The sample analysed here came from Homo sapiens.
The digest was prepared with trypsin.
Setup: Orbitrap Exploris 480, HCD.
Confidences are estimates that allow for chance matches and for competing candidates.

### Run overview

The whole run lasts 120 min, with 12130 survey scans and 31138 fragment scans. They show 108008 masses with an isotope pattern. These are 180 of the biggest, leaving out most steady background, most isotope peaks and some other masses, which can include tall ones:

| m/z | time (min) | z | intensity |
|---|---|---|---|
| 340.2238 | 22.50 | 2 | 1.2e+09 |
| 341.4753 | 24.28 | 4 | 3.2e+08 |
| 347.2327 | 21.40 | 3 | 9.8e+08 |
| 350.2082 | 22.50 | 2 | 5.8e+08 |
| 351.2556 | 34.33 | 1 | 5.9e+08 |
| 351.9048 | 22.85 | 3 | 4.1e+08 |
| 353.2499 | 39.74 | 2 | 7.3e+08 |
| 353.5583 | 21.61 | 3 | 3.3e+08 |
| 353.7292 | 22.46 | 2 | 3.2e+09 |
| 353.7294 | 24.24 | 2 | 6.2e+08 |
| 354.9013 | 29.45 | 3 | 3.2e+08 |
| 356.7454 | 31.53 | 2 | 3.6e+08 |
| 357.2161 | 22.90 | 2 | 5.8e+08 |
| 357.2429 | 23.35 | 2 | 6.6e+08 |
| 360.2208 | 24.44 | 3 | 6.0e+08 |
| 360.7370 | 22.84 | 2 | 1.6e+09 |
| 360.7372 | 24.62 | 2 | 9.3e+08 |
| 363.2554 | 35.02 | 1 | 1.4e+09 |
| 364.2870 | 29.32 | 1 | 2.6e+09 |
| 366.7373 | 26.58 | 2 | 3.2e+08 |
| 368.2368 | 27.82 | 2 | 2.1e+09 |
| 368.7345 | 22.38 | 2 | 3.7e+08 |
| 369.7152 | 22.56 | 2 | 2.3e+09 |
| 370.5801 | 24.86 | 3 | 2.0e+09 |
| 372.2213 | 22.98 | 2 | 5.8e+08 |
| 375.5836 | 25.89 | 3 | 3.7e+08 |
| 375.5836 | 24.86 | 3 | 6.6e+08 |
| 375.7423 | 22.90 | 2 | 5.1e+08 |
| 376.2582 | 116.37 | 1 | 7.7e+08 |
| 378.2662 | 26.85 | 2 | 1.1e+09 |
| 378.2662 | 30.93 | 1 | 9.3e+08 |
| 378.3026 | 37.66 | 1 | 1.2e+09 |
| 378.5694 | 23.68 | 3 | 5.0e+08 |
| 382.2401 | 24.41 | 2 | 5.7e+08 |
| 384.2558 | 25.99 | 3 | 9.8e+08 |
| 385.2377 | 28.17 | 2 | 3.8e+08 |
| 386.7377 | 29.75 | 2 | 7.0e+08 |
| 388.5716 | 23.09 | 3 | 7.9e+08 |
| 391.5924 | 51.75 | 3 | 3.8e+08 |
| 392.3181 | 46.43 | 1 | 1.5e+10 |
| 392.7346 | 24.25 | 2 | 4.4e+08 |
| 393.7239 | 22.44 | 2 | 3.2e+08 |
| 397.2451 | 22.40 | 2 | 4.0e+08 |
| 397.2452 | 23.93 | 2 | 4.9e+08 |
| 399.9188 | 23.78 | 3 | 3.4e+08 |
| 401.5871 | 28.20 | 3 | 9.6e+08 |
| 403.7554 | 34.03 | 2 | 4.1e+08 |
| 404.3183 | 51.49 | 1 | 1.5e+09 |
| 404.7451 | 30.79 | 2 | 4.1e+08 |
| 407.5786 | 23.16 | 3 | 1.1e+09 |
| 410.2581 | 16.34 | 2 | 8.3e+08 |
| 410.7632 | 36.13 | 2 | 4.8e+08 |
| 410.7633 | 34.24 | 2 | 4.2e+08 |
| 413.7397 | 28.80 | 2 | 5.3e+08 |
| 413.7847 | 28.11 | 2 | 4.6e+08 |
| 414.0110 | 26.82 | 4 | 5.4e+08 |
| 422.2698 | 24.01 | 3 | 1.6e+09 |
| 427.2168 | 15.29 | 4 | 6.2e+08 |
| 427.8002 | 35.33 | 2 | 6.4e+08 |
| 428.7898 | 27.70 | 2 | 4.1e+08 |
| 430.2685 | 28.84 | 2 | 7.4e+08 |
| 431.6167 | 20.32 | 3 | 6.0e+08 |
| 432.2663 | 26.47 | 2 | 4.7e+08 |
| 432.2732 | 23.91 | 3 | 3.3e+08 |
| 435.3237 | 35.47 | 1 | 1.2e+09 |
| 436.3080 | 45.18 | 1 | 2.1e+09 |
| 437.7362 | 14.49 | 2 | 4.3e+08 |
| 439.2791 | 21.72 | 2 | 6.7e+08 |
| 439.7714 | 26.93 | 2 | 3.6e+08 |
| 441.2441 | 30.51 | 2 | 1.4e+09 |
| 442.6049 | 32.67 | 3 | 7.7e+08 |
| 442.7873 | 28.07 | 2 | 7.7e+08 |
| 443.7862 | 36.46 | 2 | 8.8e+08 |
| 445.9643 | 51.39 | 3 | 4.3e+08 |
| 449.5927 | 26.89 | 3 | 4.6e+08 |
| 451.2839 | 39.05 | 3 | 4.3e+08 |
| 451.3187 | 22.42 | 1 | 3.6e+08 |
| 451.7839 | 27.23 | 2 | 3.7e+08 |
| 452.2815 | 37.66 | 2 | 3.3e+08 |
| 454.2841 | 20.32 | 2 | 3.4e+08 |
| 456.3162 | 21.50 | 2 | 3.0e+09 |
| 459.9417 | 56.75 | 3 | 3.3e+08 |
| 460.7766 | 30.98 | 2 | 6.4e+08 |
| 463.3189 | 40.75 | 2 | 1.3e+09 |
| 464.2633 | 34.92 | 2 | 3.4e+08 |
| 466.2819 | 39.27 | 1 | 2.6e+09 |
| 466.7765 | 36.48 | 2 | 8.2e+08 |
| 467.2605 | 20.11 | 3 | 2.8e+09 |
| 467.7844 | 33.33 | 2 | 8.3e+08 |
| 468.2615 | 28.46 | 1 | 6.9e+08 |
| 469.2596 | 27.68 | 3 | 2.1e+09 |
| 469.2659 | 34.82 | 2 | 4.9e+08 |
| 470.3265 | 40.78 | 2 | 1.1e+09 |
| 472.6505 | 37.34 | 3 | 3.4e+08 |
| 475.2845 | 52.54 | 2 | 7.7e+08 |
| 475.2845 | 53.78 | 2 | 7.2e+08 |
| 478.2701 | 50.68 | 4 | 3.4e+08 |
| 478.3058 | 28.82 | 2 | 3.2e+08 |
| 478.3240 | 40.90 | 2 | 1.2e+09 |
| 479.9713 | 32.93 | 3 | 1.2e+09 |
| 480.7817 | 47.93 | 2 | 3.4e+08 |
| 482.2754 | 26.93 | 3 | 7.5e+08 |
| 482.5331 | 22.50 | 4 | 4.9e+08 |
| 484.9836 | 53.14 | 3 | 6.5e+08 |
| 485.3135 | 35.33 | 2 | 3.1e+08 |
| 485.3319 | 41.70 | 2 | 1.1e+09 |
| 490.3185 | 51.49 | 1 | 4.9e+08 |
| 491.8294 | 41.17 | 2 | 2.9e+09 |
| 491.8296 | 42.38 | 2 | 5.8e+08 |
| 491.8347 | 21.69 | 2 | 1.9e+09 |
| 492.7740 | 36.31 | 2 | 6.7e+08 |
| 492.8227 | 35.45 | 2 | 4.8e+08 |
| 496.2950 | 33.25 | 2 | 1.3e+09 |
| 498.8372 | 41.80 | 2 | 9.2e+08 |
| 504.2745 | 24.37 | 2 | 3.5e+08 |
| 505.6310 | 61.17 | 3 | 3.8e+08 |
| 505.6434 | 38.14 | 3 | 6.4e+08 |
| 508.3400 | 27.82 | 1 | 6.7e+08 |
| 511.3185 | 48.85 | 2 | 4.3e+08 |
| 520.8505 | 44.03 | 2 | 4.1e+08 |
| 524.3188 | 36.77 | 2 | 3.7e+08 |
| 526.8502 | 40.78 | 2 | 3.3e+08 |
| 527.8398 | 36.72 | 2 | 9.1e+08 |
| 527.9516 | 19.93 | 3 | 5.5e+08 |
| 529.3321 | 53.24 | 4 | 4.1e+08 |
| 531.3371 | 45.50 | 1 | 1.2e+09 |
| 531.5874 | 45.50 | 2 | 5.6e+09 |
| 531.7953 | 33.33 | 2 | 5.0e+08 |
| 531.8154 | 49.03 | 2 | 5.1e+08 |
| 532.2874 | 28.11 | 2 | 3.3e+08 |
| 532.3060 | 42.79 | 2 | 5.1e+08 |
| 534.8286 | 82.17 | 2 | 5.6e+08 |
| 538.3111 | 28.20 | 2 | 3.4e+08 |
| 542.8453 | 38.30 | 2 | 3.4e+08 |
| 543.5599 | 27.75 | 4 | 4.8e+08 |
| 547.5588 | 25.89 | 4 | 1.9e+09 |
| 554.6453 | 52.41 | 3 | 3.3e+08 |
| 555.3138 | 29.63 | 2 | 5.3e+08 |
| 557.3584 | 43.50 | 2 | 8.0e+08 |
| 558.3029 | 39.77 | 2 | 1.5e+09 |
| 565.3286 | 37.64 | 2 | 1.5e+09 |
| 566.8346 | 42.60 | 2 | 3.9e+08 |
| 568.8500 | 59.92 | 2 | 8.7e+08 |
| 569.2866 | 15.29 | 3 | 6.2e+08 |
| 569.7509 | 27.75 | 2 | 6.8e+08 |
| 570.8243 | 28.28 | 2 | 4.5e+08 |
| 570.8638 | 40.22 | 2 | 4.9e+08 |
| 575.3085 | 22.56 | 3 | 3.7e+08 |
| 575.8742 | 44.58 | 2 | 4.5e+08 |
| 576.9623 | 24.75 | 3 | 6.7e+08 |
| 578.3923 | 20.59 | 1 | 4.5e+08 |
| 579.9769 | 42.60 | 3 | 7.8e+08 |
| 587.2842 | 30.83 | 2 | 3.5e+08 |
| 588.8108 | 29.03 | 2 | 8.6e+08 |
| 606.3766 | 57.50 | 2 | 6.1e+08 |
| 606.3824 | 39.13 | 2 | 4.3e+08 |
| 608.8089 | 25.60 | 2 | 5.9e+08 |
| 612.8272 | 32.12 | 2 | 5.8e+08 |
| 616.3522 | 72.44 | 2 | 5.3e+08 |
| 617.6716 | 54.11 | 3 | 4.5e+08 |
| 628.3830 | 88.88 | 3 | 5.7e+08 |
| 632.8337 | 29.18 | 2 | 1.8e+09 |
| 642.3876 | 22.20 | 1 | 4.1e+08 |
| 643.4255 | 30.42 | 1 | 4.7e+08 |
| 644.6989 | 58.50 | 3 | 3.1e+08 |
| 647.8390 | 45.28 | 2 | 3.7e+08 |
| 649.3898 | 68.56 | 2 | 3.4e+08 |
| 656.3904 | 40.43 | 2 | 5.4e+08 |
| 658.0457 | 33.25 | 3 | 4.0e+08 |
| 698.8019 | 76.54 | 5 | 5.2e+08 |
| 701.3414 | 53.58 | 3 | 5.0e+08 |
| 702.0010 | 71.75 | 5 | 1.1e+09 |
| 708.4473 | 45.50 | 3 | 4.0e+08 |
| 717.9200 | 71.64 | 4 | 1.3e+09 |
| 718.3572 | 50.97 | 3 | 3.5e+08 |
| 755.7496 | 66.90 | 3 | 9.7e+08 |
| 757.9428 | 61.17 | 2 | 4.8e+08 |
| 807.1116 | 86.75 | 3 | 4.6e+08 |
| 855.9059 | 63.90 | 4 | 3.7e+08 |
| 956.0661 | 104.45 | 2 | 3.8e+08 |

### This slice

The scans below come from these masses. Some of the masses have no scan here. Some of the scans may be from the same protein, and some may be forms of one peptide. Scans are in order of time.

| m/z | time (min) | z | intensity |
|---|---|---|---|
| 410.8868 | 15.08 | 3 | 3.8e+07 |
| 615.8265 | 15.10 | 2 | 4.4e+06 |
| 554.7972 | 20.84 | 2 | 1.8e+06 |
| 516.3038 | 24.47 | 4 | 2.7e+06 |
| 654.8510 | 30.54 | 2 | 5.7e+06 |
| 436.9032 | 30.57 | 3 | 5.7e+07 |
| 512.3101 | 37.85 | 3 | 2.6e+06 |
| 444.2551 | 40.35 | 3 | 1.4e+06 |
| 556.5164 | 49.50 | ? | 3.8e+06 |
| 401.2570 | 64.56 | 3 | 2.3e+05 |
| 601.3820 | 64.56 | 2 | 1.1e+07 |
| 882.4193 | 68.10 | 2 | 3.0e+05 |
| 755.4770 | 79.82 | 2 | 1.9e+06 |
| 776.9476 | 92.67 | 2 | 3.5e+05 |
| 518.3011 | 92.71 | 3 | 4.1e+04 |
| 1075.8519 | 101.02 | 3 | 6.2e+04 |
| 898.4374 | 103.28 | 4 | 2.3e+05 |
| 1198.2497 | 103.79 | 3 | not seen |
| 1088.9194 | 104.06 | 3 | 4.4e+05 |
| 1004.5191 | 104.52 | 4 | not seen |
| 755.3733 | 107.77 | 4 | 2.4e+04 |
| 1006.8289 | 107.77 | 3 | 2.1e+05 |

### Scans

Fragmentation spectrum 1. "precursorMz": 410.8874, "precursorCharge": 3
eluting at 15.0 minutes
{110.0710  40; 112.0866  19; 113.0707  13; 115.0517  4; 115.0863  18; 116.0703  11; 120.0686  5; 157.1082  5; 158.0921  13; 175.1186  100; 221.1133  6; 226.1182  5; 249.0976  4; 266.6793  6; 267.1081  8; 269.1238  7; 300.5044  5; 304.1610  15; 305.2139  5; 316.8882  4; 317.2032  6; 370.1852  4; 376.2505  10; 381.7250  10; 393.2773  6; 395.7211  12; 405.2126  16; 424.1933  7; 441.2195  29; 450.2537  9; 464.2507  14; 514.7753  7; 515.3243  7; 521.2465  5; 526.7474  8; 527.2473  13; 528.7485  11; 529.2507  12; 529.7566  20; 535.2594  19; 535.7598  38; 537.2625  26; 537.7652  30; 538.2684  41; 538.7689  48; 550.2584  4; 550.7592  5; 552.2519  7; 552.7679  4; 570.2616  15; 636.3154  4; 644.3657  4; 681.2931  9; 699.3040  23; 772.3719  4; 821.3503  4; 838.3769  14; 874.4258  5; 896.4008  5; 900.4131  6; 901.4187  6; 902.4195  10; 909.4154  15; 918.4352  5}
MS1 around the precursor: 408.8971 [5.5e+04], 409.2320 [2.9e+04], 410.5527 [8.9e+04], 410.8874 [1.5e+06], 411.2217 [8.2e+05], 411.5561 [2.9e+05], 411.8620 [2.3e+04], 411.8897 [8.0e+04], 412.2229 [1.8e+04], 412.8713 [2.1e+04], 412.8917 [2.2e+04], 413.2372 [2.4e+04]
Leading candidate: [TMTpro]-AREEHER, probability 99%
From: Hsc70-interacting protein (ST13, P50502)
Peak labels: 110.0710: immonium H | 112.0866: immonium R-NH3 | 157.1082: y1-H2O | 158.0921: y1-NH3 | 175.1186: y1 | 221.1133: y3²⁺ | 249.0976: internal EH-H2O | 266.6793: b2²⁺ | 267.1081: internal EH | 304.1610: y2 | 305.2139: tag ion | 376.2505: b1 | 395.7211: b4²⁺ | 405.2126: p-NH3³⁺ | 424.1933: y3-NH3 | 441.2195: y3 | 464.2507: b5²⁺ | 515.3243: b2-NH3 | 552.2519: y4-H2O | 570.2616: y4 | 644.3657: b3-NH3 | 681.2931: y5-H2O | 699.3040: y5 | 838.3769: y6-NH3

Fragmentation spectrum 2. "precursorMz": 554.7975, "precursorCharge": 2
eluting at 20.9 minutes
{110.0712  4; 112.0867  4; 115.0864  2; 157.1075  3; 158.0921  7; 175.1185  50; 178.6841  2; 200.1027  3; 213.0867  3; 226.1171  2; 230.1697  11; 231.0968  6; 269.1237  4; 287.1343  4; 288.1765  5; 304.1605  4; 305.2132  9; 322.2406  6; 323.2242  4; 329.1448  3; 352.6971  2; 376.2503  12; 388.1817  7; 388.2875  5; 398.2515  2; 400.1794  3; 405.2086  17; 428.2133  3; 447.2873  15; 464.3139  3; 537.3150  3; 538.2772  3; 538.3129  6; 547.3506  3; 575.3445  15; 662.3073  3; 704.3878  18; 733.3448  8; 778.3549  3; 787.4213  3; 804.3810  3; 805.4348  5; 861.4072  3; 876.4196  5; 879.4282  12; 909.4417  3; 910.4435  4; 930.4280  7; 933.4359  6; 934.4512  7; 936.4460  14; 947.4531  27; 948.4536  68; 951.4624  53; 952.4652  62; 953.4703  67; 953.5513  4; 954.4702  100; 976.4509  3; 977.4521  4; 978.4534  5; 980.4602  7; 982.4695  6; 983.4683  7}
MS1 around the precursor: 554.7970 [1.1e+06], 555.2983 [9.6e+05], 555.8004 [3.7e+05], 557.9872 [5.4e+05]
Leading candidate: [TMTpro]-AAQETER, probability 99%
From: BAG family molecular chaperone regulator 5 (BAG5, Q9UL15)
Peak labels: 112.0867: immonium R-NH3 | 157.1075: y1-H2O | 158.0921: y1-NH3 | 175.1185: y1 | 287.1343: y2-NH3 | 304.1605: y2 | 305.2132: tag ion | 329.1448: internal AQE | 376.2503: b1 | 388.1817: y3-NH3 | 405.2086: y3 | 447.2873: b2 | 547.3506: a3 | 575.3445: b3 | 662.3073: y5 | 704.3878: b4 | 733.3448: y6 | 787.4213: b5-H2O | 805.4348: b5

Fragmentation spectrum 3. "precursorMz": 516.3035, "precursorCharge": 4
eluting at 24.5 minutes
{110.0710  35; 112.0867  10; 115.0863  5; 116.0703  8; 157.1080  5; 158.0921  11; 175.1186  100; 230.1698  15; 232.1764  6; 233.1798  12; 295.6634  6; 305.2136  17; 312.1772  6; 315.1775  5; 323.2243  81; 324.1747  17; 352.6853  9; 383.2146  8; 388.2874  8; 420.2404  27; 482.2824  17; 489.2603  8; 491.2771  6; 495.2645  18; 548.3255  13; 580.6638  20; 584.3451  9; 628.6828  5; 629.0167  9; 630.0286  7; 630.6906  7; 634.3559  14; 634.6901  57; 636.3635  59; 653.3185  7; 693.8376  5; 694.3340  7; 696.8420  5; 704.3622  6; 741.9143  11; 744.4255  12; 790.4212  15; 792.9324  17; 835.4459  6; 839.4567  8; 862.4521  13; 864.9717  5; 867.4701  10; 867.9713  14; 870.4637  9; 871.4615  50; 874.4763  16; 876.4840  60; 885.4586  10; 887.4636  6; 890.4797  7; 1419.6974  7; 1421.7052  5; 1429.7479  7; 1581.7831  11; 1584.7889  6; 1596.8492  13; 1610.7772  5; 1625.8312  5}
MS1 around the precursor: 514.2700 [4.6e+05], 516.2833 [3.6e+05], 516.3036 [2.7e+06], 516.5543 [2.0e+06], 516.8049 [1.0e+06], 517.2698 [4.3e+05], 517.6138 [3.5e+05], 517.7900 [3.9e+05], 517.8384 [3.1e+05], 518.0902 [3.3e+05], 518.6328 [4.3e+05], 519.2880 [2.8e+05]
Leading candidate: unidentified

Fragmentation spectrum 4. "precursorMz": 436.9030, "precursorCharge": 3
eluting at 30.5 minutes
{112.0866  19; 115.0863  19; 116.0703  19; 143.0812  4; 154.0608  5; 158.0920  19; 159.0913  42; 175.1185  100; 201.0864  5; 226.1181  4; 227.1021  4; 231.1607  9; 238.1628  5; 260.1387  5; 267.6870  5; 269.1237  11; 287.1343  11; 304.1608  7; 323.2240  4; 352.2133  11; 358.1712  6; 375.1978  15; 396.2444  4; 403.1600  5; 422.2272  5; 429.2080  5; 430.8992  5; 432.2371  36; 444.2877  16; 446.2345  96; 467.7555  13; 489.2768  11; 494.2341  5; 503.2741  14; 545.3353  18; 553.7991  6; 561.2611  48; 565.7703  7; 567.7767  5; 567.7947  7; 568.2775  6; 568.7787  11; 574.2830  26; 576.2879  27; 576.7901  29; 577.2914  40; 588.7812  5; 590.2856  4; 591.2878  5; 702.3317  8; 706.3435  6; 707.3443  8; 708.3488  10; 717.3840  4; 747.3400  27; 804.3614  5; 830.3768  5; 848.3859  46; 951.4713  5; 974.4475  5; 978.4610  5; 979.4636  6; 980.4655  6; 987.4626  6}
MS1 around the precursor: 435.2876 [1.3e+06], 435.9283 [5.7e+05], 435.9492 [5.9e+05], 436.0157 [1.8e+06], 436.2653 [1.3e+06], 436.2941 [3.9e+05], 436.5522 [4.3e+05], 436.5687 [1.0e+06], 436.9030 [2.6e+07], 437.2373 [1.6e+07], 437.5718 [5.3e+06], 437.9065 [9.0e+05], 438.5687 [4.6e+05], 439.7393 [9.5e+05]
Leading candidate: [TMTpro]-RTWDAAER, probability 99%
From: Versican core protein (VCAN, P13611)
Peak labels: 112.0866: immonium R-NH3 | 115.0863: internal AA-CO | 143.0812: internal AA | 158.0920: y1-NH3 | 159.0913: immonium W | 175.1185: y1 | 201.0864: internal AE | 231.1607: b1²⁺ | 287.1343: y2-NH3 | 304.1608: y2 | 358.1712: y3-NH3 | 375.1978: y3 | 403.1600: internal TWD | 429.2080: y4-NH3 | 430.8992: p-H2O³⁺ | 432.2371: b4²⁺ | 446.2345: y4 | 467.7555: b5²⁺ | 503.2741: b6²⁺ | 545.3353: b2-NH3 | 561.2611: y5 | 567.7947: b7²⁺ | 747.3400: y6 | 830.3768: y7-H2O | 848.3859: y7

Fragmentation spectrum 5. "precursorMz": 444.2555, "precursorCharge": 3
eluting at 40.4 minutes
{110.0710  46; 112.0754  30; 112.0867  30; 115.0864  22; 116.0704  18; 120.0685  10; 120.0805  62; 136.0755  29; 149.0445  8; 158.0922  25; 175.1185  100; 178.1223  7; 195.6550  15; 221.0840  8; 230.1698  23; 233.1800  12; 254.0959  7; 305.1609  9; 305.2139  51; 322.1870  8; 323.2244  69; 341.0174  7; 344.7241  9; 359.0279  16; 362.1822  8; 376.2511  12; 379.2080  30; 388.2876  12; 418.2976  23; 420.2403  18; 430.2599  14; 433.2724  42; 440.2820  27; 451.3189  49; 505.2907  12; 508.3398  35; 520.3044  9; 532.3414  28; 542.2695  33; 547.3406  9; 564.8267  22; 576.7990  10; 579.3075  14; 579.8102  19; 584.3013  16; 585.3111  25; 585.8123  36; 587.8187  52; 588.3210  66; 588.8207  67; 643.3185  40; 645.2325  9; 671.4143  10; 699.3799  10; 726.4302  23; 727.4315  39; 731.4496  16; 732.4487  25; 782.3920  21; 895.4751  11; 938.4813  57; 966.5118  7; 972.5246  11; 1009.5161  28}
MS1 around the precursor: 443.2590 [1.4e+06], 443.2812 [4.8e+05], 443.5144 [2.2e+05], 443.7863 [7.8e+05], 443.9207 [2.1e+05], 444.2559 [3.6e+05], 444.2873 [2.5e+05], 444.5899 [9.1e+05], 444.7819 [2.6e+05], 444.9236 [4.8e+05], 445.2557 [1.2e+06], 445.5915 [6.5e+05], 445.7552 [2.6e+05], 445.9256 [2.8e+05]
Leading candidate: [TMTpro]-AGVRTYGFR, probability 99%
From: Versican core protein (VCAN, P13611)
Peak labels: 112.0867: immonium R-NH3 | 120.0805: immonium F | 136.0755: immonium Y | 158.0922: y1-NH3 | 175.1185: y1 | 305.1609: y2-NH3 | 305.2139: tag ion | 322.1870: y2 | 344.7241: b4²⁺ | 362.1822: y3-NH3 | 376.2511: b1 | 379.2080: y3 | 433.2724: b2 | 505.2907: b7²⁺ | 532.3414: b3 | 542.2695: y4 | 643.3185: y5 | 671.4143: b4-NH3 | 782.3920: y6-NH3 | 938.4813: y8-NH3

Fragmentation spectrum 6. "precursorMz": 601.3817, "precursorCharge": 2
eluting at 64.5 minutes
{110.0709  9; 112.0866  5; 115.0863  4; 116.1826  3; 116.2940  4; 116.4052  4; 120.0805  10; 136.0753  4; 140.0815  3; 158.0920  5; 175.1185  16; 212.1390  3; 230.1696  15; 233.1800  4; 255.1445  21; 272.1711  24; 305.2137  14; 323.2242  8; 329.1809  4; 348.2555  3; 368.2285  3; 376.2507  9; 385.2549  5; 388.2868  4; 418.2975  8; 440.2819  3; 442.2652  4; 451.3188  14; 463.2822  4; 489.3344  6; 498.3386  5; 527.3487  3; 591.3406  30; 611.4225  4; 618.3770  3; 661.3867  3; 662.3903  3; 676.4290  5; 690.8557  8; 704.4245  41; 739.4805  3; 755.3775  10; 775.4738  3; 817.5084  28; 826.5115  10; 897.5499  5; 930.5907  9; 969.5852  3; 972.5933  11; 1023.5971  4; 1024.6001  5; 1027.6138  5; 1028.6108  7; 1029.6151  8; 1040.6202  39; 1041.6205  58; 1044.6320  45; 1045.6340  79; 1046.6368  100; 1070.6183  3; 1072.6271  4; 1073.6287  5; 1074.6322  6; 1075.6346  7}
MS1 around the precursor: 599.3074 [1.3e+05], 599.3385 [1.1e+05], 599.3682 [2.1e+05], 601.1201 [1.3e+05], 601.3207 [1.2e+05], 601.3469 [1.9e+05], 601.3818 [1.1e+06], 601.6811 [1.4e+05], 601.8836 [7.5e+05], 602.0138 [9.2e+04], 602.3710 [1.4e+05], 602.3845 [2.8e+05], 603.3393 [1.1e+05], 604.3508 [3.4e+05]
Leading candidate: [TMTpro]-ASQIIIPR, probability 99%
From: Integrin alpha-1 (ITGA1, P56199)
Peak labels: 112.0866: immonium R-NH3 | 158.0920: y1-NH3 | 175.1185: y1 | 255.1445: y2-NH3 | 272.1711: y2 | 305.2137: tag ion | 329.1809: internal SQI | 348.2555: a1 | 368.2285: y3-NH3 | 376.2507: b1 | 385.2549: y3 | 442.2652: internal SQII | 463.2822: b2 | 498.3386: y4 | 591.3406: b3 | 611.4225: y5 | 676.4290: a4 | 704.4245: b4 | 739.4805: y6 | 817.5084: b5 | 826.5115: y7 | 930.5907: b6

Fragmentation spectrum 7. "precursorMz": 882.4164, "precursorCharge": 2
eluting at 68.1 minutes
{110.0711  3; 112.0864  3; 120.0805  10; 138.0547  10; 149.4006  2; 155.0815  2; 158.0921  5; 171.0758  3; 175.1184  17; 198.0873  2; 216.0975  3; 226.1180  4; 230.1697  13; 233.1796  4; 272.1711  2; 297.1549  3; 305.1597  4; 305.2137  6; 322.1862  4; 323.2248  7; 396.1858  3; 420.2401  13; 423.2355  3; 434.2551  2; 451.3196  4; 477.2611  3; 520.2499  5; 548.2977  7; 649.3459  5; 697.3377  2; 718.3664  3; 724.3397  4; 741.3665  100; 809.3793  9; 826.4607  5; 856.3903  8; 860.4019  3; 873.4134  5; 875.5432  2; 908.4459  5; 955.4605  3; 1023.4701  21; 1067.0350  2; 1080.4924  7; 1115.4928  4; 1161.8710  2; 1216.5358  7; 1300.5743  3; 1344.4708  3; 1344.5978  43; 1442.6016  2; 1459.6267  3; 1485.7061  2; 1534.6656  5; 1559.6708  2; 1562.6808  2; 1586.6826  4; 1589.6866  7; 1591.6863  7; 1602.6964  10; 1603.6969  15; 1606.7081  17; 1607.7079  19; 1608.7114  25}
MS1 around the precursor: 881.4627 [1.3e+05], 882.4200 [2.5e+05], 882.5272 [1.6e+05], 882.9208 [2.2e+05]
Leading candidate: [TMTpro]-N[Deamidated]GATC[Carbamidomethyl]VDGFNTFR, probability 99%
From: Versican core protein (VCAN, P13611)
Peak labels: 112.0864: immonium R-NH3 | 120.0805: immonium F | 158.0921: y1-NH3 | 175.1184: y1 | 198.0873: internal NT-H2O | 216.0975: internal NT | 305.1597: y2-NH3 | 305.2137: tag ion | 322.1862: y2 | 420.2401: b1 | 423.2355: y3 | 477.2611: b2 | 520.2499: y4-NH3 | 548.2977: b3 | 649.3459: b4 | 724.3397: y6-NH3 | 741.3665: y6 | 809.3793: b5 | 856.3903: y7 | 873.4134: p-H2O²⁺ | 908.4459: b6 | 955.4605: y8 | 1023.4701: b7 | 1080.4924: b8 | 1115.4928: y9 | 1216.5358: y10 | 1344.5978: y12

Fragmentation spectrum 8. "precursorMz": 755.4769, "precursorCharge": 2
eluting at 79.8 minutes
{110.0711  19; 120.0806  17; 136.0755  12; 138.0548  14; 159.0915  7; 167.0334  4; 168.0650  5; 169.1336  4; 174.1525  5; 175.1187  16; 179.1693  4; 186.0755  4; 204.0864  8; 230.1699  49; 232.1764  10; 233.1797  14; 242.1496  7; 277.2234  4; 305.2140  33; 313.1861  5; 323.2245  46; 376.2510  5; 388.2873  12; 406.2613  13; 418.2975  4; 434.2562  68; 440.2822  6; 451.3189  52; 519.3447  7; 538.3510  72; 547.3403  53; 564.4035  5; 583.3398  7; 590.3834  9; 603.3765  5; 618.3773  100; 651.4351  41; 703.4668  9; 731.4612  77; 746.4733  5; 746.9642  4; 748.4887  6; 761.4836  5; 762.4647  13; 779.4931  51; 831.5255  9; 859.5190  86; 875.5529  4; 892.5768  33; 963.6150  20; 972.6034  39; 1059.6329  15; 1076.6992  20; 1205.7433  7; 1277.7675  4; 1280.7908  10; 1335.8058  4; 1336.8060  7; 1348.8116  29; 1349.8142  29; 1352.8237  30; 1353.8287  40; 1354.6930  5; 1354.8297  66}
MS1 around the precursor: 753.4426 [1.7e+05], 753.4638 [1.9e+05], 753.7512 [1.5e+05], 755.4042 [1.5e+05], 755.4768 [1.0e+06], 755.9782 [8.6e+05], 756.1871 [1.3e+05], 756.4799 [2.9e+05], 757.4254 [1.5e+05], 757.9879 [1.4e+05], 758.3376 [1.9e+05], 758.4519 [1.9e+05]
Leading candidate: [TMTpro]-ELAIQISK[TMTpro], probability 99%
From: Integrin alpha-1 (ITGA1, P56199)
Peak labels: 242.1496: internal IQ | 305.2140: tag ion | 313.1861: internal AIQ | 406.2613: a1 | 434.2562: b1 | 451.3189: y1 | 519.3447: a2 | 538.3510: y2 | 547.3403: b2 | 590.3834: a3 | 618.3773: b3 | 651.4351: y3 | 703.4668: a4 | 731.4612: b4 | 746.4733: p-H2O²⁺ | 746.9642: p-NH3²⁺ | 761.4836: y4-H2O | 762.4647: y4-NH3 | 779.4931: y4 | 831.5255: a5 | 859.5190: b5 | 875.5529: y5-NH3 | 892.5768: y5 | 963.6150: y6 | 972.6034: b6 | 1059.6329: b7 | 1076.6992: y7

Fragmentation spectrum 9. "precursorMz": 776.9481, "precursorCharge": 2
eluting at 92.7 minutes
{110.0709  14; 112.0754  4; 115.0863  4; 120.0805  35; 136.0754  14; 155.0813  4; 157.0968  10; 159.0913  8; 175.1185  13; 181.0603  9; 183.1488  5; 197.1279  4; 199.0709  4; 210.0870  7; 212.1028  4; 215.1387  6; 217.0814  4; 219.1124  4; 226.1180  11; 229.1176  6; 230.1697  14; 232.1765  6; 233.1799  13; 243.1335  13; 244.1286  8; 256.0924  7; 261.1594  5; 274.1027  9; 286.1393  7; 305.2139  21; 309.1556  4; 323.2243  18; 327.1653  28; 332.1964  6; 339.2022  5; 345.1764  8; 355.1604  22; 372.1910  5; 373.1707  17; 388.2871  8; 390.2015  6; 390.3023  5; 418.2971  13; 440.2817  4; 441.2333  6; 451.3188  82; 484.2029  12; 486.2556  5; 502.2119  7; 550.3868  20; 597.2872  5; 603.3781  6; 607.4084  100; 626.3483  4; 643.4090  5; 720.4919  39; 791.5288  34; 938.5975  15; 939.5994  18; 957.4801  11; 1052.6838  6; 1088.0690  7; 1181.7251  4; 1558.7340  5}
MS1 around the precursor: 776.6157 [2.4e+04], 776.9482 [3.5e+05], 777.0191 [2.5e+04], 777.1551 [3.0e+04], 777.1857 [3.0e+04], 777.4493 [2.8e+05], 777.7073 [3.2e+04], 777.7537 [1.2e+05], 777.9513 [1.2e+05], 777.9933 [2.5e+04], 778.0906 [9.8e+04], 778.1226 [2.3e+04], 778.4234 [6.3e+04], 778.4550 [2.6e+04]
Leading candidate: ESGVELFAIGVK[TMTpro], probability 99%
From: Collagen alpha-1(XIV) chain (COL14A1, Q05707)
Peak labels: 120.0805: immonium F | 157.0968: internal GV | 199.0709: b2-H2O | 215.1387: internal EL-CO | 217.0814: b2 | 219.1124: internal FA | 226.1180: internal SGV-H2O | 229.1176: internal VE | 243.1335: internal EL | 244.1286: internal SGV | 256.0924: b3-H2O | 261.1594: internal LF | 274.1027: b3 | 286.1393: internal GVE | 305.2139: tag ion | 332.1964: internal LFA | 345.1764: a4 | 355.1604: b4-H2O | 372.1910: internal ELF-H2O | 373.1707: b4 | 390.2015: internal ELF | 451.3188: y1 | 484.2029: b5-H2O | 502.2119: b5 | 550.3868: y2 | 597.2872: b6-H2O | 607.4084: y3 | 720.4919: y4 | 791.5288: y5 | 938.5975: y6

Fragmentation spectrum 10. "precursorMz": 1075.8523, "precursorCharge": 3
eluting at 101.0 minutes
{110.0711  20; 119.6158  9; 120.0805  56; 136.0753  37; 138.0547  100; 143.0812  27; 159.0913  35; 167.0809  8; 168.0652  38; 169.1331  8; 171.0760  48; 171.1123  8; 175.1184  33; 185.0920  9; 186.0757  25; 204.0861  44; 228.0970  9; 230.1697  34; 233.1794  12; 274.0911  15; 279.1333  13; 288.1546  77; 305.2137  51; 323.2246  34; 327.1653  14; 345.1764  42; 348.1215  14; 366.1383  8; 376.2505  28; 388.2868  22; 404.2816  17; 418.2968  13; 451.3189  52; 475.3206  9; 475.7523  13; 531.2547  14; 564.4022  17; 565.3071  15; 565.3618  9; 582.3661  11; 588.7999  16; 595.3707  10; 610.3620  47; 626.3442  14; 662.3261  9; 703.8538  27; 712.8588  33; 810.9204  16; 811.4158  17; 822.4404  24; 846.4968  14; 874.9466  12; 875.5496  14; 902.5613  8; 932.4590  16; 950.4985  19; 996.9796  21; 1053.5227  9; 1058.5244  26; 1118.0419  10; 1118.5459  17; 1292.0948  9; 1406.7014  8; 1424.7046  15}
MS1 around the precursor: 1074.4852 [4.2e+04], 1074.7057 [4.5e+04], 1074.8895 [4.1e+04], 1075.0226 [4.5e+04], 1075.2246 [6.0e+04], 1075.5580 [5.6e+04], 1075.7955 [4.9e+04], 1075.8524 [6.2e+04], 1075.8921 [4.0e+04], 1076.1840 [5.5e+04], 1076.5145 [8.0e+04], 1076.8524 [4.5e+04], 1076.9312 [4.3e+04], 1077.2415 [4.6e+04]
Leading candidate: [TMTpro]-APHPDQPEFTPVQDELEAM[Oxidation]ELWGP[Oxidation]GV, probability 70%
From: Collagen alpha-1(XIV) chain (COL14A1, Q05707), if the peptide is right
Peak labels: 110.0711: immonium H | 120.0805: immonium F | 159.0913: immonium W | 228.0970: internal GP[Oxidation]G | 288.1546: y3 | 305.2137: tag ion | 327.1653: y4-H2O | 345.1764: y4 | 348.1215: internal EAM[Oxidation] | 376.2505: b1 | 475.7523: b6²⁺ | 531.2547: y5 | 582.3661: a3 | 588.7999: b8²⁺ | 610.3620: b3 | 703.8538: b10-H2O²⁺ | 712.8588: b10²⁺ | 810.9204: b12²⁺ | 811.4158: b12²⁺+i | 822.4404: b5 | 874.9466: b13²⁺ | 932.4590: b14²⁺ | 950.4985: b6 | 996.9796: b15²⁺ | 1053.5227: b16²⁺ | 1118.0419: b17²⁺ | 1118.5459: b17²⁺+i | 1406.7014: b10-H2O | 1424.7046: b10

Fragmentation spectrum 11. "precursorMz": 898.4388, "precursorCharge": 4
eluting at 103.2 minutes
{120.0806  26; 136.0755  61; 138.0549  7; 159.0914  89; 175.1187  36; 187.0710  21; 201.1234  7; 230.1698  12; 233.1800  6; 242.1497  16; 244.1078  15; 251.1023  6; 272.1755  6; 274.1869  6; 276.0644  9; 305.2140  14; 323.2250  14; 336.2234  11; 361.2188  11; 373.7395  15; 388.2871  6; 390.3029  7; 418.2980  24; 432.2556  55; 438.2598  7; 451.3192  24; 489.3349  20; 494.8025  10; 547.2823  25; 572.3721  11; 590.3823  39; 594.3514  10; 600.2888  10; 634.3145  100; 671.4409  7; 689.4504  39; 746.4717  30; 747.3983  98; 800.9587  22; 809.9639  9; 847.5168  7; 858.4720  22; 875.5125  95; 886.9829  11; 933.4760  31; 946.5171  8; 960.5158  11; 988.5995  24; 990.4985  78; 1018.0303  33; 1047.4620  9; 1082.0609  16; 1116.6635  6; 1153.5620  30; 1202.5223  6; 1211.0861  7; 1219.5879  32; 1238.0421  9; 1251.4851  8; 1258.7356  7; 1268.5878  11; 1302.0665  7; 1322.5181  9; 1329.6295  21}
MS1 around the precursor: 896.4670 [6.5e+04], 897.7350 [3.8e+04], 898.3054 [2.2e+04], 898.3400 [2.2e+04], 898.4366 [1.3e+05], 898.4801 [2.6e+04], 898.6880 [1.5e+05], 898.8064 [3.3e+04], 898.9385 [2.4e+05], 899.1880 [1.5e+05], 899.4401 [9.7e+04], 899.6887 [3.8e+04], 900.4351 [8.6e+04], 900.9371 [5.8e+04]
Leading candidate: [TMTpro]-LATVGELQAAWRN[Deamidated]GFDQC[Carbamidomethyl]DYGWLSDASVR, probability 98%
From: Versican core protein (VCAN, P13611)
Peak labels: 120.0806: immonium F | 136.0755: immonium Y | 159.0914: immonium W | 175.1187: y1 | 187.0710: internal GE | 201.1234: internal TV | 242.1497: internal LQ | 244.1078: internal GW | 274.1869: y2 | 276.0644: internal C[Carbamidomethyl]D | 305.2140: tag ion | 361.2188: y3 | 390.3029: a1 | 418.2980: b1 | 432.2556: y4 | 489.3349: b2 | 547.2823: y5 | 572.3721: b3-H2O | 590.3823: b3 | 634.3145: y6 | 671.4409: b4-H2O | 689.4504: b4 | 746.4717: b5 | 747.3983: y7 | 800.9587: b12²⁺ | 847.5168: a6 | 858.4720: b13²⁺ | 875.5125: b6 | 886.9829: b14²⁺ | 933.4760: y8 | 960.5158: b15²⁺ | 988.5995: b7 | 990.4985: y9 | 1018.0303: b16²⁺ | 1082.0609: b17²⁺ | 1116.6635: b8 | 1153.5620: y10 | 1202.5223: y20²⁺ | 1219.5879: b19²⁺ | 1238.0421: y21²⁺ | 1258.7356: b10 | 1268.5878: y11 | 1302.0665: y22²⁺ | 1329.6295: b21²⁺

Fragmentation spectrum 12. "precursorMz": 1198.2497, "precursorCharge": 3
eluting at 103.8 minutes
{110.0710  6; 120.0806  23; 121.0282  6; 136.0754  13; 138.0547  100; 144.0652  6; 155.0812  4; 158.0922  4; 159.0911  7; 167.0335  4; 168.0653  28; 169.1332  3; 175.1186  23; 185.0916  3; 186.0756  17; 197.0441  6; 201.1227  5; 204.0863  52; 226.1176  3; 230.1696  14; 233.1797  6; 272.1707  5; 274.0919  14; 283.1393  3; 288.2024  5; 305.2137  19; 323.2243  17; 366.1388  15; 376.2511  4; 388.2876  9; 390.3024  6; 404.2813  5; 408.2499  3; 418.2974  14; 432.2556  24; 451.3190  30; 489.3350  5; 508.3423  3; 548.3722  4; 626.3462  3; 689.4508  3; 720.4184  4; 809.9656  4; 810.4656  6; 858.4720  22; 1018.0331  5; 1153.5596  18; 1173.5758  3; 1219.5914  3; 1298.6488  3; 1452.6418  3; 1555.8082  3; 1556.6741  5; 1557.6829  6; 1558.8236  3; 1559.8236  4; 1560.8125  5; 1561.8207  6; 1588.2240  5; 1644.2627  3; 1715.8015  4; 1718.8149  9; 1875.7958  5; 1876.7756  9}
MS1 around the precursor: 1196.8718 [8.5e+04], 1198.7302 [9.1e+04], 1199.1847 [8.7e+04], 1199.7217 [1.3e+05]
Leading candidate: [TMTpro]-LATVGELQAAWRN[Deamidated]GFDQC[Carbamidomethyl]DYGWLSDASVR picked at isotope +2, probability 90%
From: Versican core protein (VCAN, P13611)
Peak labels: 120.0806: immonium F | 136.0754: immonium Y | 158.0922: y1-NH3 | 159.0911: immonium W | 175.1186: y1 | 305.2137: tag ion | 390.3024: a1 | 418.2974: b1 | 432.2556: y4 | 489.3350: b2 | 689.4508: b4 | 858.4720: b13²⁺ | 1018.0331: b16²⁺ | 1153.5596: y10 | 1219.5914: b19²⁺ | 1556.6741: y13 | 1557.6829: y13+i | 1875.7958: y16

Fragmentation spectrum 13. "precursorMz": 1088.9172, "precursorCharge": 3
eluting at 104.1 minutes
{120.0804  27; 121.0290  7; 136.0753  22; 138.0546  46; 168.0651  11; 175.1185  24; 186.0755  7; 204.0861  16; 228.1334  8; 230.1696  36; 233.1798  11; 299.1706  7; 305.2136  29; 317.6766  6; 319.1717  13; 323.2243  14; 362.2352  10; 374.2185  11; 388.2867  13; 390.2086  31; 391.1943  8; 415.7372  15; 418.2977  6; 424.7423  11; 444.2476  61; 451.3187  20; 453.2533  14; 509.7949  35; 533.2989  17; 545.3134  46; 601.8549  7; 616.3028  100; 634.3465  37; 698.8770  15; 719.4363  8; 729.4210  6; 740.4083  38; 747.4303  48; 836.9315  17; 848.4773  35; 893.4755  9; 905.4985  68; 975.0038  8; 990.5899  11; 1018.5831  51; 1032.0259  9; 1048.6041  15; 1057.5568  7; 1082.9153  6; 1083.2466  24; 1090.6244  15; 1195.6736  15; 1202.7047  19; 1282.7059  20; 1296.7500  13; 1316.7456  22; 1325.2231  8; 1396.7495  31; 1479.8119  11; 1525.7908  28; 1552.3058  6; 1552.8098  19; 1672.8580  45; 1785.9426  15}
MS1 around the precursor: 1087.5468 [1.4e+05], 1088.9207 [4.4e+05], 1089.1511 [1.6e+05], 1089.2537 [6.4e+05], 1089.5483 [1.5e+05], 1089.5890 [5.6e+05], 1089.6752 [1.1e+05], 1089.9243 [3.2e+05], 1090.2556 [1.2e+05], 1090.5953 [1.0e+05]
Leading candidate: [TMTpro]-GGNTLTGLALNYIFENSFK[TMTpro]PEAGSR, probability 99%
From: Collagen alpha-1(XIV) chain (COL14A1, Q05707)
Peak labels: 120.0804: immonium F | 136.0753: immonium Y | 175.1185: y1 | 228.1334: internal LN | 299.1706: internal ALN | 305.2136: tag ion | 319.1717: y3 | 362.2352: b1 | 390.2086: y4 | 391.1943: internal LNY | 533.2989: b3 | 616.3028: y6 | 634.3465: b4 | 698.8770: y10²⁺ | 719.4363: a5 | 729.4210: b5-H2O | 747.4303: b5 | 836.9315: y12²⁺ | 848.4773: b6 | 893.4755: y13²⁺ | 905.4985: b7 | 975.0038: y14²⁺ | 990.5899: a8 | 1018.5831: b8 | 1032.0259: y15²⁺ | 1048.6041: y7 | 1082.9153: p-H2O³⁺ | 1083.2466: p-NH3³⁺ | 1195.6736: y8 | 1202.7047: b10 | 1282.7059: y9 | 1316.7456: b11 | 1325.2231: b19²⁺ | 1396.7495: y10 | 1479.8119: b12 | 1525.7908: y11 | 1672.8580: y12 | 1785.9426: y13

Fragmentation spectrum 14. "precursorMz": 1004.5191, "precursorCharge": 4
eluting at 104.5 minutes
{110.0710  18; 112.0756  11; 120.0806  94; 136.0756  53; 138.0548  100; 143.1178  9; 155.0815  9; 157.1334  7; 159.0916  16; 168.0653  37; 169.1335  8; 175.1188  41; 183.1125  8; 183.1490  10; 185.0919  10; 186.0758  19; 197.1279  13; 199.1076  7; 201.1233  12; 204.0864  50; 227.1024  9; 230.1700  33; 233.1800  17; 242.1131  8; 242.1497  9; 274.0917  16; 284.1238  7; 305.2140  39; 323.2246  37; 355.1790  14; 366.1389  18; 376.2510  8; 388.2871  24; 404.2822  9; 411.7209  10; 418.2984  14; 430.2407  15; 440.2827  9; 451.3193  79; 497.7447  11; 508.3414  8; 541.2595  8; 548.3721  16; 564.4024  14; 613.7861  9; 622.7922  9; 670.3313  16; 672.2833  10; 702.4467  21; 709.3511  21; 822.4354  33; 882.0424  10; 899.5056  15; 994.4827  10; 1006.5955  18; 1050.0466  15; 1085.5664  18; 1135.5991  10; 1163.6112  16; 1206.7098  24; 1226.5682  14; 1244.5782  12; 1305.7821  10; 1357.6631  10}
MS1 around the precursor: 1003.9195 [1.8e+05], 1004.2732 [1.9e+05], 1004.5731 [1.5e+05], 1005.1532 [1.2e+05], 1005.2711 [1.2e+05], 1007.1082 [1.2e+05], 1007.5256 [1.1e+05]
Leading candidate: [TMTpro]-EM[Oxidation]QLDGYSIFAIGVADADYSELVSIGSK[TMTpro]PSAR picked at isotope +1, probability 90%
From: Collagen alpha-1(XIV) chain (COL14A1, Q05707)
Peak labels: 120.0806: immonium F | 136.0756: immonium Y | 175.1188: y1 | 242.1497: internal AIG | 305.2140: tag ion | 430.2407: y4 | 709.3511: b3 | 822.4354: b4 | 899.5056: y14²⁺ | 994.4827: b6 | 1006.5955: y7 | 1050.0466: y17²⁺ | 1085.5664: y18²⁺ | 1163.6112: y20²⁺ | 1206.7098: y9 | 1226.5682: b8-H2O | 1244.5782: b8 | 1305.7821: y10 | 1357.6631: b9

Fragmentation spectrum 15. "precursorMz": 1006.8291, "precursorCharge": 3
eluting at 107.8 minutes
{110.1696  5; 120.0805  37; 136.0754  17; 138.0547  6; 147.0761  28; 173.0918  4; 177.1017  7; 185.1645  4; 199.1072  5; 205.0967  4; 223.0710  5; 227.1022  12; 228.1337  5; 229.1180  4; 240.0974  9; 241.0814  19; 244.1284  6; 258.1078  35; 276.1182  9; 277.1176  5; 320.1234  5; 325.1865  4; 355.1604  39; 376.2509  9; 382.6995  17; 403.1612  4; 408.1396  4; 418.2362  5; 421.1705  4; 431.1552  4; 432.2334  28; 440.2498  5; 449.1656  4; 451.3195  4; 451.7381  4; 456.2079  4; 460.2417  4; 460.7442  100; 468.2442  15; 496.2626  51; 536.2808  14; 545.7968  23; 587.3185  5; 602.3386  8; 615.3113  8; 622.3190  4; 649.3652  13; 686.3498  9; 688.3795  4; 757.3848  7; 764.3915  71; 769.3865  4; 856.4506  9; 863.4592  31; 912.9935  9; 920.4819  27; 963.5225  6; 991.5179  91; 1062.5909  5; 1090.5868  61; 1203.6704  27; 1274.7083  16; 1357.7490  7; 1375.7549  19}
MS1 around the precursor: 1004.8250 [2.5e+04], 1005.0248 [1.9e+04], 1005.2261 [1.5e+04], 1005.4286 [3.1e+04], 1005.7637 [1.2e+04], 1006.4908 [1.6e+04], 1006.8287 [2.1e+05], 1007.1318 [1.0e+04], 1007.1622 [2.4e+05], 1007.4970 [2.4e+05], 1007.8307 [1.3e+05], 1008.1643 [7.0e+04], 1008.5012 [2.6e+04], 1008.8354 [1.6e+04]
Leading candidate: [TMTpro]-AC[Carbamidomethyl]LDVGAVIATPEQLFAAYEDGFEQ, probability 99%
From: Versican core protein (VCAN, P13611)
Peak labels: 120.0805: immonium F | 136.0754: immonium Y | 147.0761: y1 | 173.0918: internal AT | 177.1017: internal GF-CO | 199.1072: internal TP | 205.0967: internal GF | 227.1022: internal PE | 228.1337: internal VGA | 229.1180: internal LD | 258.1078: y2-H2O | 276.1182: y2 | 277.1176: internal FE | 320.1234: internal DGF | 355.1604: internal PEQ | 376.2509: b1 | 408.1396: internal YED | 449.1656: internal EDGF | 456.2079: internal TPEQ | 468.2442: internal PEQL | 536.2808: b2 | 615.3113: internal PEQLF | 649.3652: b3 | 686.3498: internal PEQLFA | 764.3915: b4 | 863.4592: b5 | 920.4819: b6 | 963.5225: a7 | 991.5179: b7 | 1062.5909: a8 | 1090.5868: b8 | 1203.6704: b9 | 1274.7083: b10 | 1357.7490: b11-H2O | 1375.7549: b11

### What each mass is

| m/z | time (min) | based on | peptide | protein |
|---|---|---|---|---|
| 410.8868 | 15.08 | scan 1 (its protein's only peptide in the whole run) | [TMTpro]-AREEHER | ST13 (rests on one peptide) |
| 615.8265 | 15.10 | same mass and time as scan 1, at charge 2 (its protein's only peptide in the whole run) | [TMTpro]-AREEHER | ST13 (rests on one peptide) |
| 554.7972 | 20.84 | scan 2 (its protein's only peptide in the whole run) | [TMTpro]-AAQETER | BAG5 (rests on one peptide) |
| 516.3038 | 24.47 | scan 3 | no label | - |
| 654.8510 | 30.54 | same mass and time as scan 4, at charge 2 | [TMTpro]-RTWDAAER | VCAN |
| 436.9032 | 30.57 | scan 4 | [TMTpro]-RTWDAAER | VCAN |
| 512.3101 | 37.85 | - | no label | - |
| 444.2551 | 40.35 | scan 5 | [TMTpro]-AGVRTYGFR | VCAN |
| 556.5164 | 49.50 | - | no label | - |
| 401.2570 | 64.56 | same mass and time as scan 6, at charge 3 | [TMTpro]-ASQIIIPR | ITGA1 |
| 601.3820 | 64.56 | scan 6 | [TMTpro]-ASQIIIPR | ITGA1 |
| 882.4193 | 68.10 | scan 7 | [TMTpro]-N[Deamidated]GATC[Carbamidomethyl]VDGFNTFR | VCAN |
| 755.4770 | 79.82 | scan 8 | [TMTpro]-ELAIQISK[TMTpro] | ITGA1 |
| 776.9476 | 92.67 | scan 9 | ESGVELFAIGVK[TMTpro] | COL14A1 |
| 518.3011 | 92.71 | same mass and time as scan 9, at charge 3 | ESGVELFAIGVK[TMTpro] | COL14A1 |
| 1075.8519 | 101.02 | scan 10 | [TMTpro]-APHPDQPEFTPVQDELEAM[Oxidation]ELWGP[Oxidation]GV (uncertain) | COL14A1, if the peptide is right |
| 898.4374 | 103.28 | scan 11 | [TMTpro]-LATVGELQAAWRN[Deamidated]GFDQC[Carbamidomethyl]DYGWLSDASVR | VCAN |
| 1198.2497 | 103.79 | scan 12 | [TMTpro]-LATVGELQAAWRN[Deamidated]GFDQC[Carbamidomethyl]DYGWLSDASVR picked at isotope +2 | VCAN |
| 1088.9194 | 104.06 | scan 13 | [TMTpro]-GGNTLTGLALNYIFENSFK[TMTpro]PEAGSR | COL14A1 |
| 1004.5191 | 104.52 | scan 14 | [TMTpro]-EM[Oxidation]QLDGYSIFAIGVADADYSELVSIGSK[TMTpro]PSAR picked at isotope +1 | COL14A1 |
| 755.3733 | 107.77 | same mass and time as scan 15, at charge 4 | [TMTpro]-AC[Carbamidomethyl]LDVGAVIATPEQLFAAYEDGFEQ | VCAN |
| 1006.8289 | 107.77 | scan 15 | [TMTpro]-AC[Carbamidomethyl]LDVGAVIATPEQLFAAYEDGFEQ | VCAN |

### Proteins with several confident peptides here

- Scans 4, 5, 7, 11, 12 and 15: 5 peptides of Versican core protein (VCAN, P13611). These scans cover residues 171-195, 225-233, 277-305, 3138-3150 and 3188-3195 of its 3396 residues.
- Scans 6 and 8: 2 peptides of Integrin alpha-1 (ITGA1, P56199). These scans cover residues 410-417 and 1126-1133 of its 1179 residues.
- Scans 9, 13 and 14: 3 peptides of Collagen alpha-1(XIV) chain (COL14A1, Q05707). These scans cover residues 232-256, 284-295 and 1156-1187 of its 1796 residues. Scan 10 may belong here too.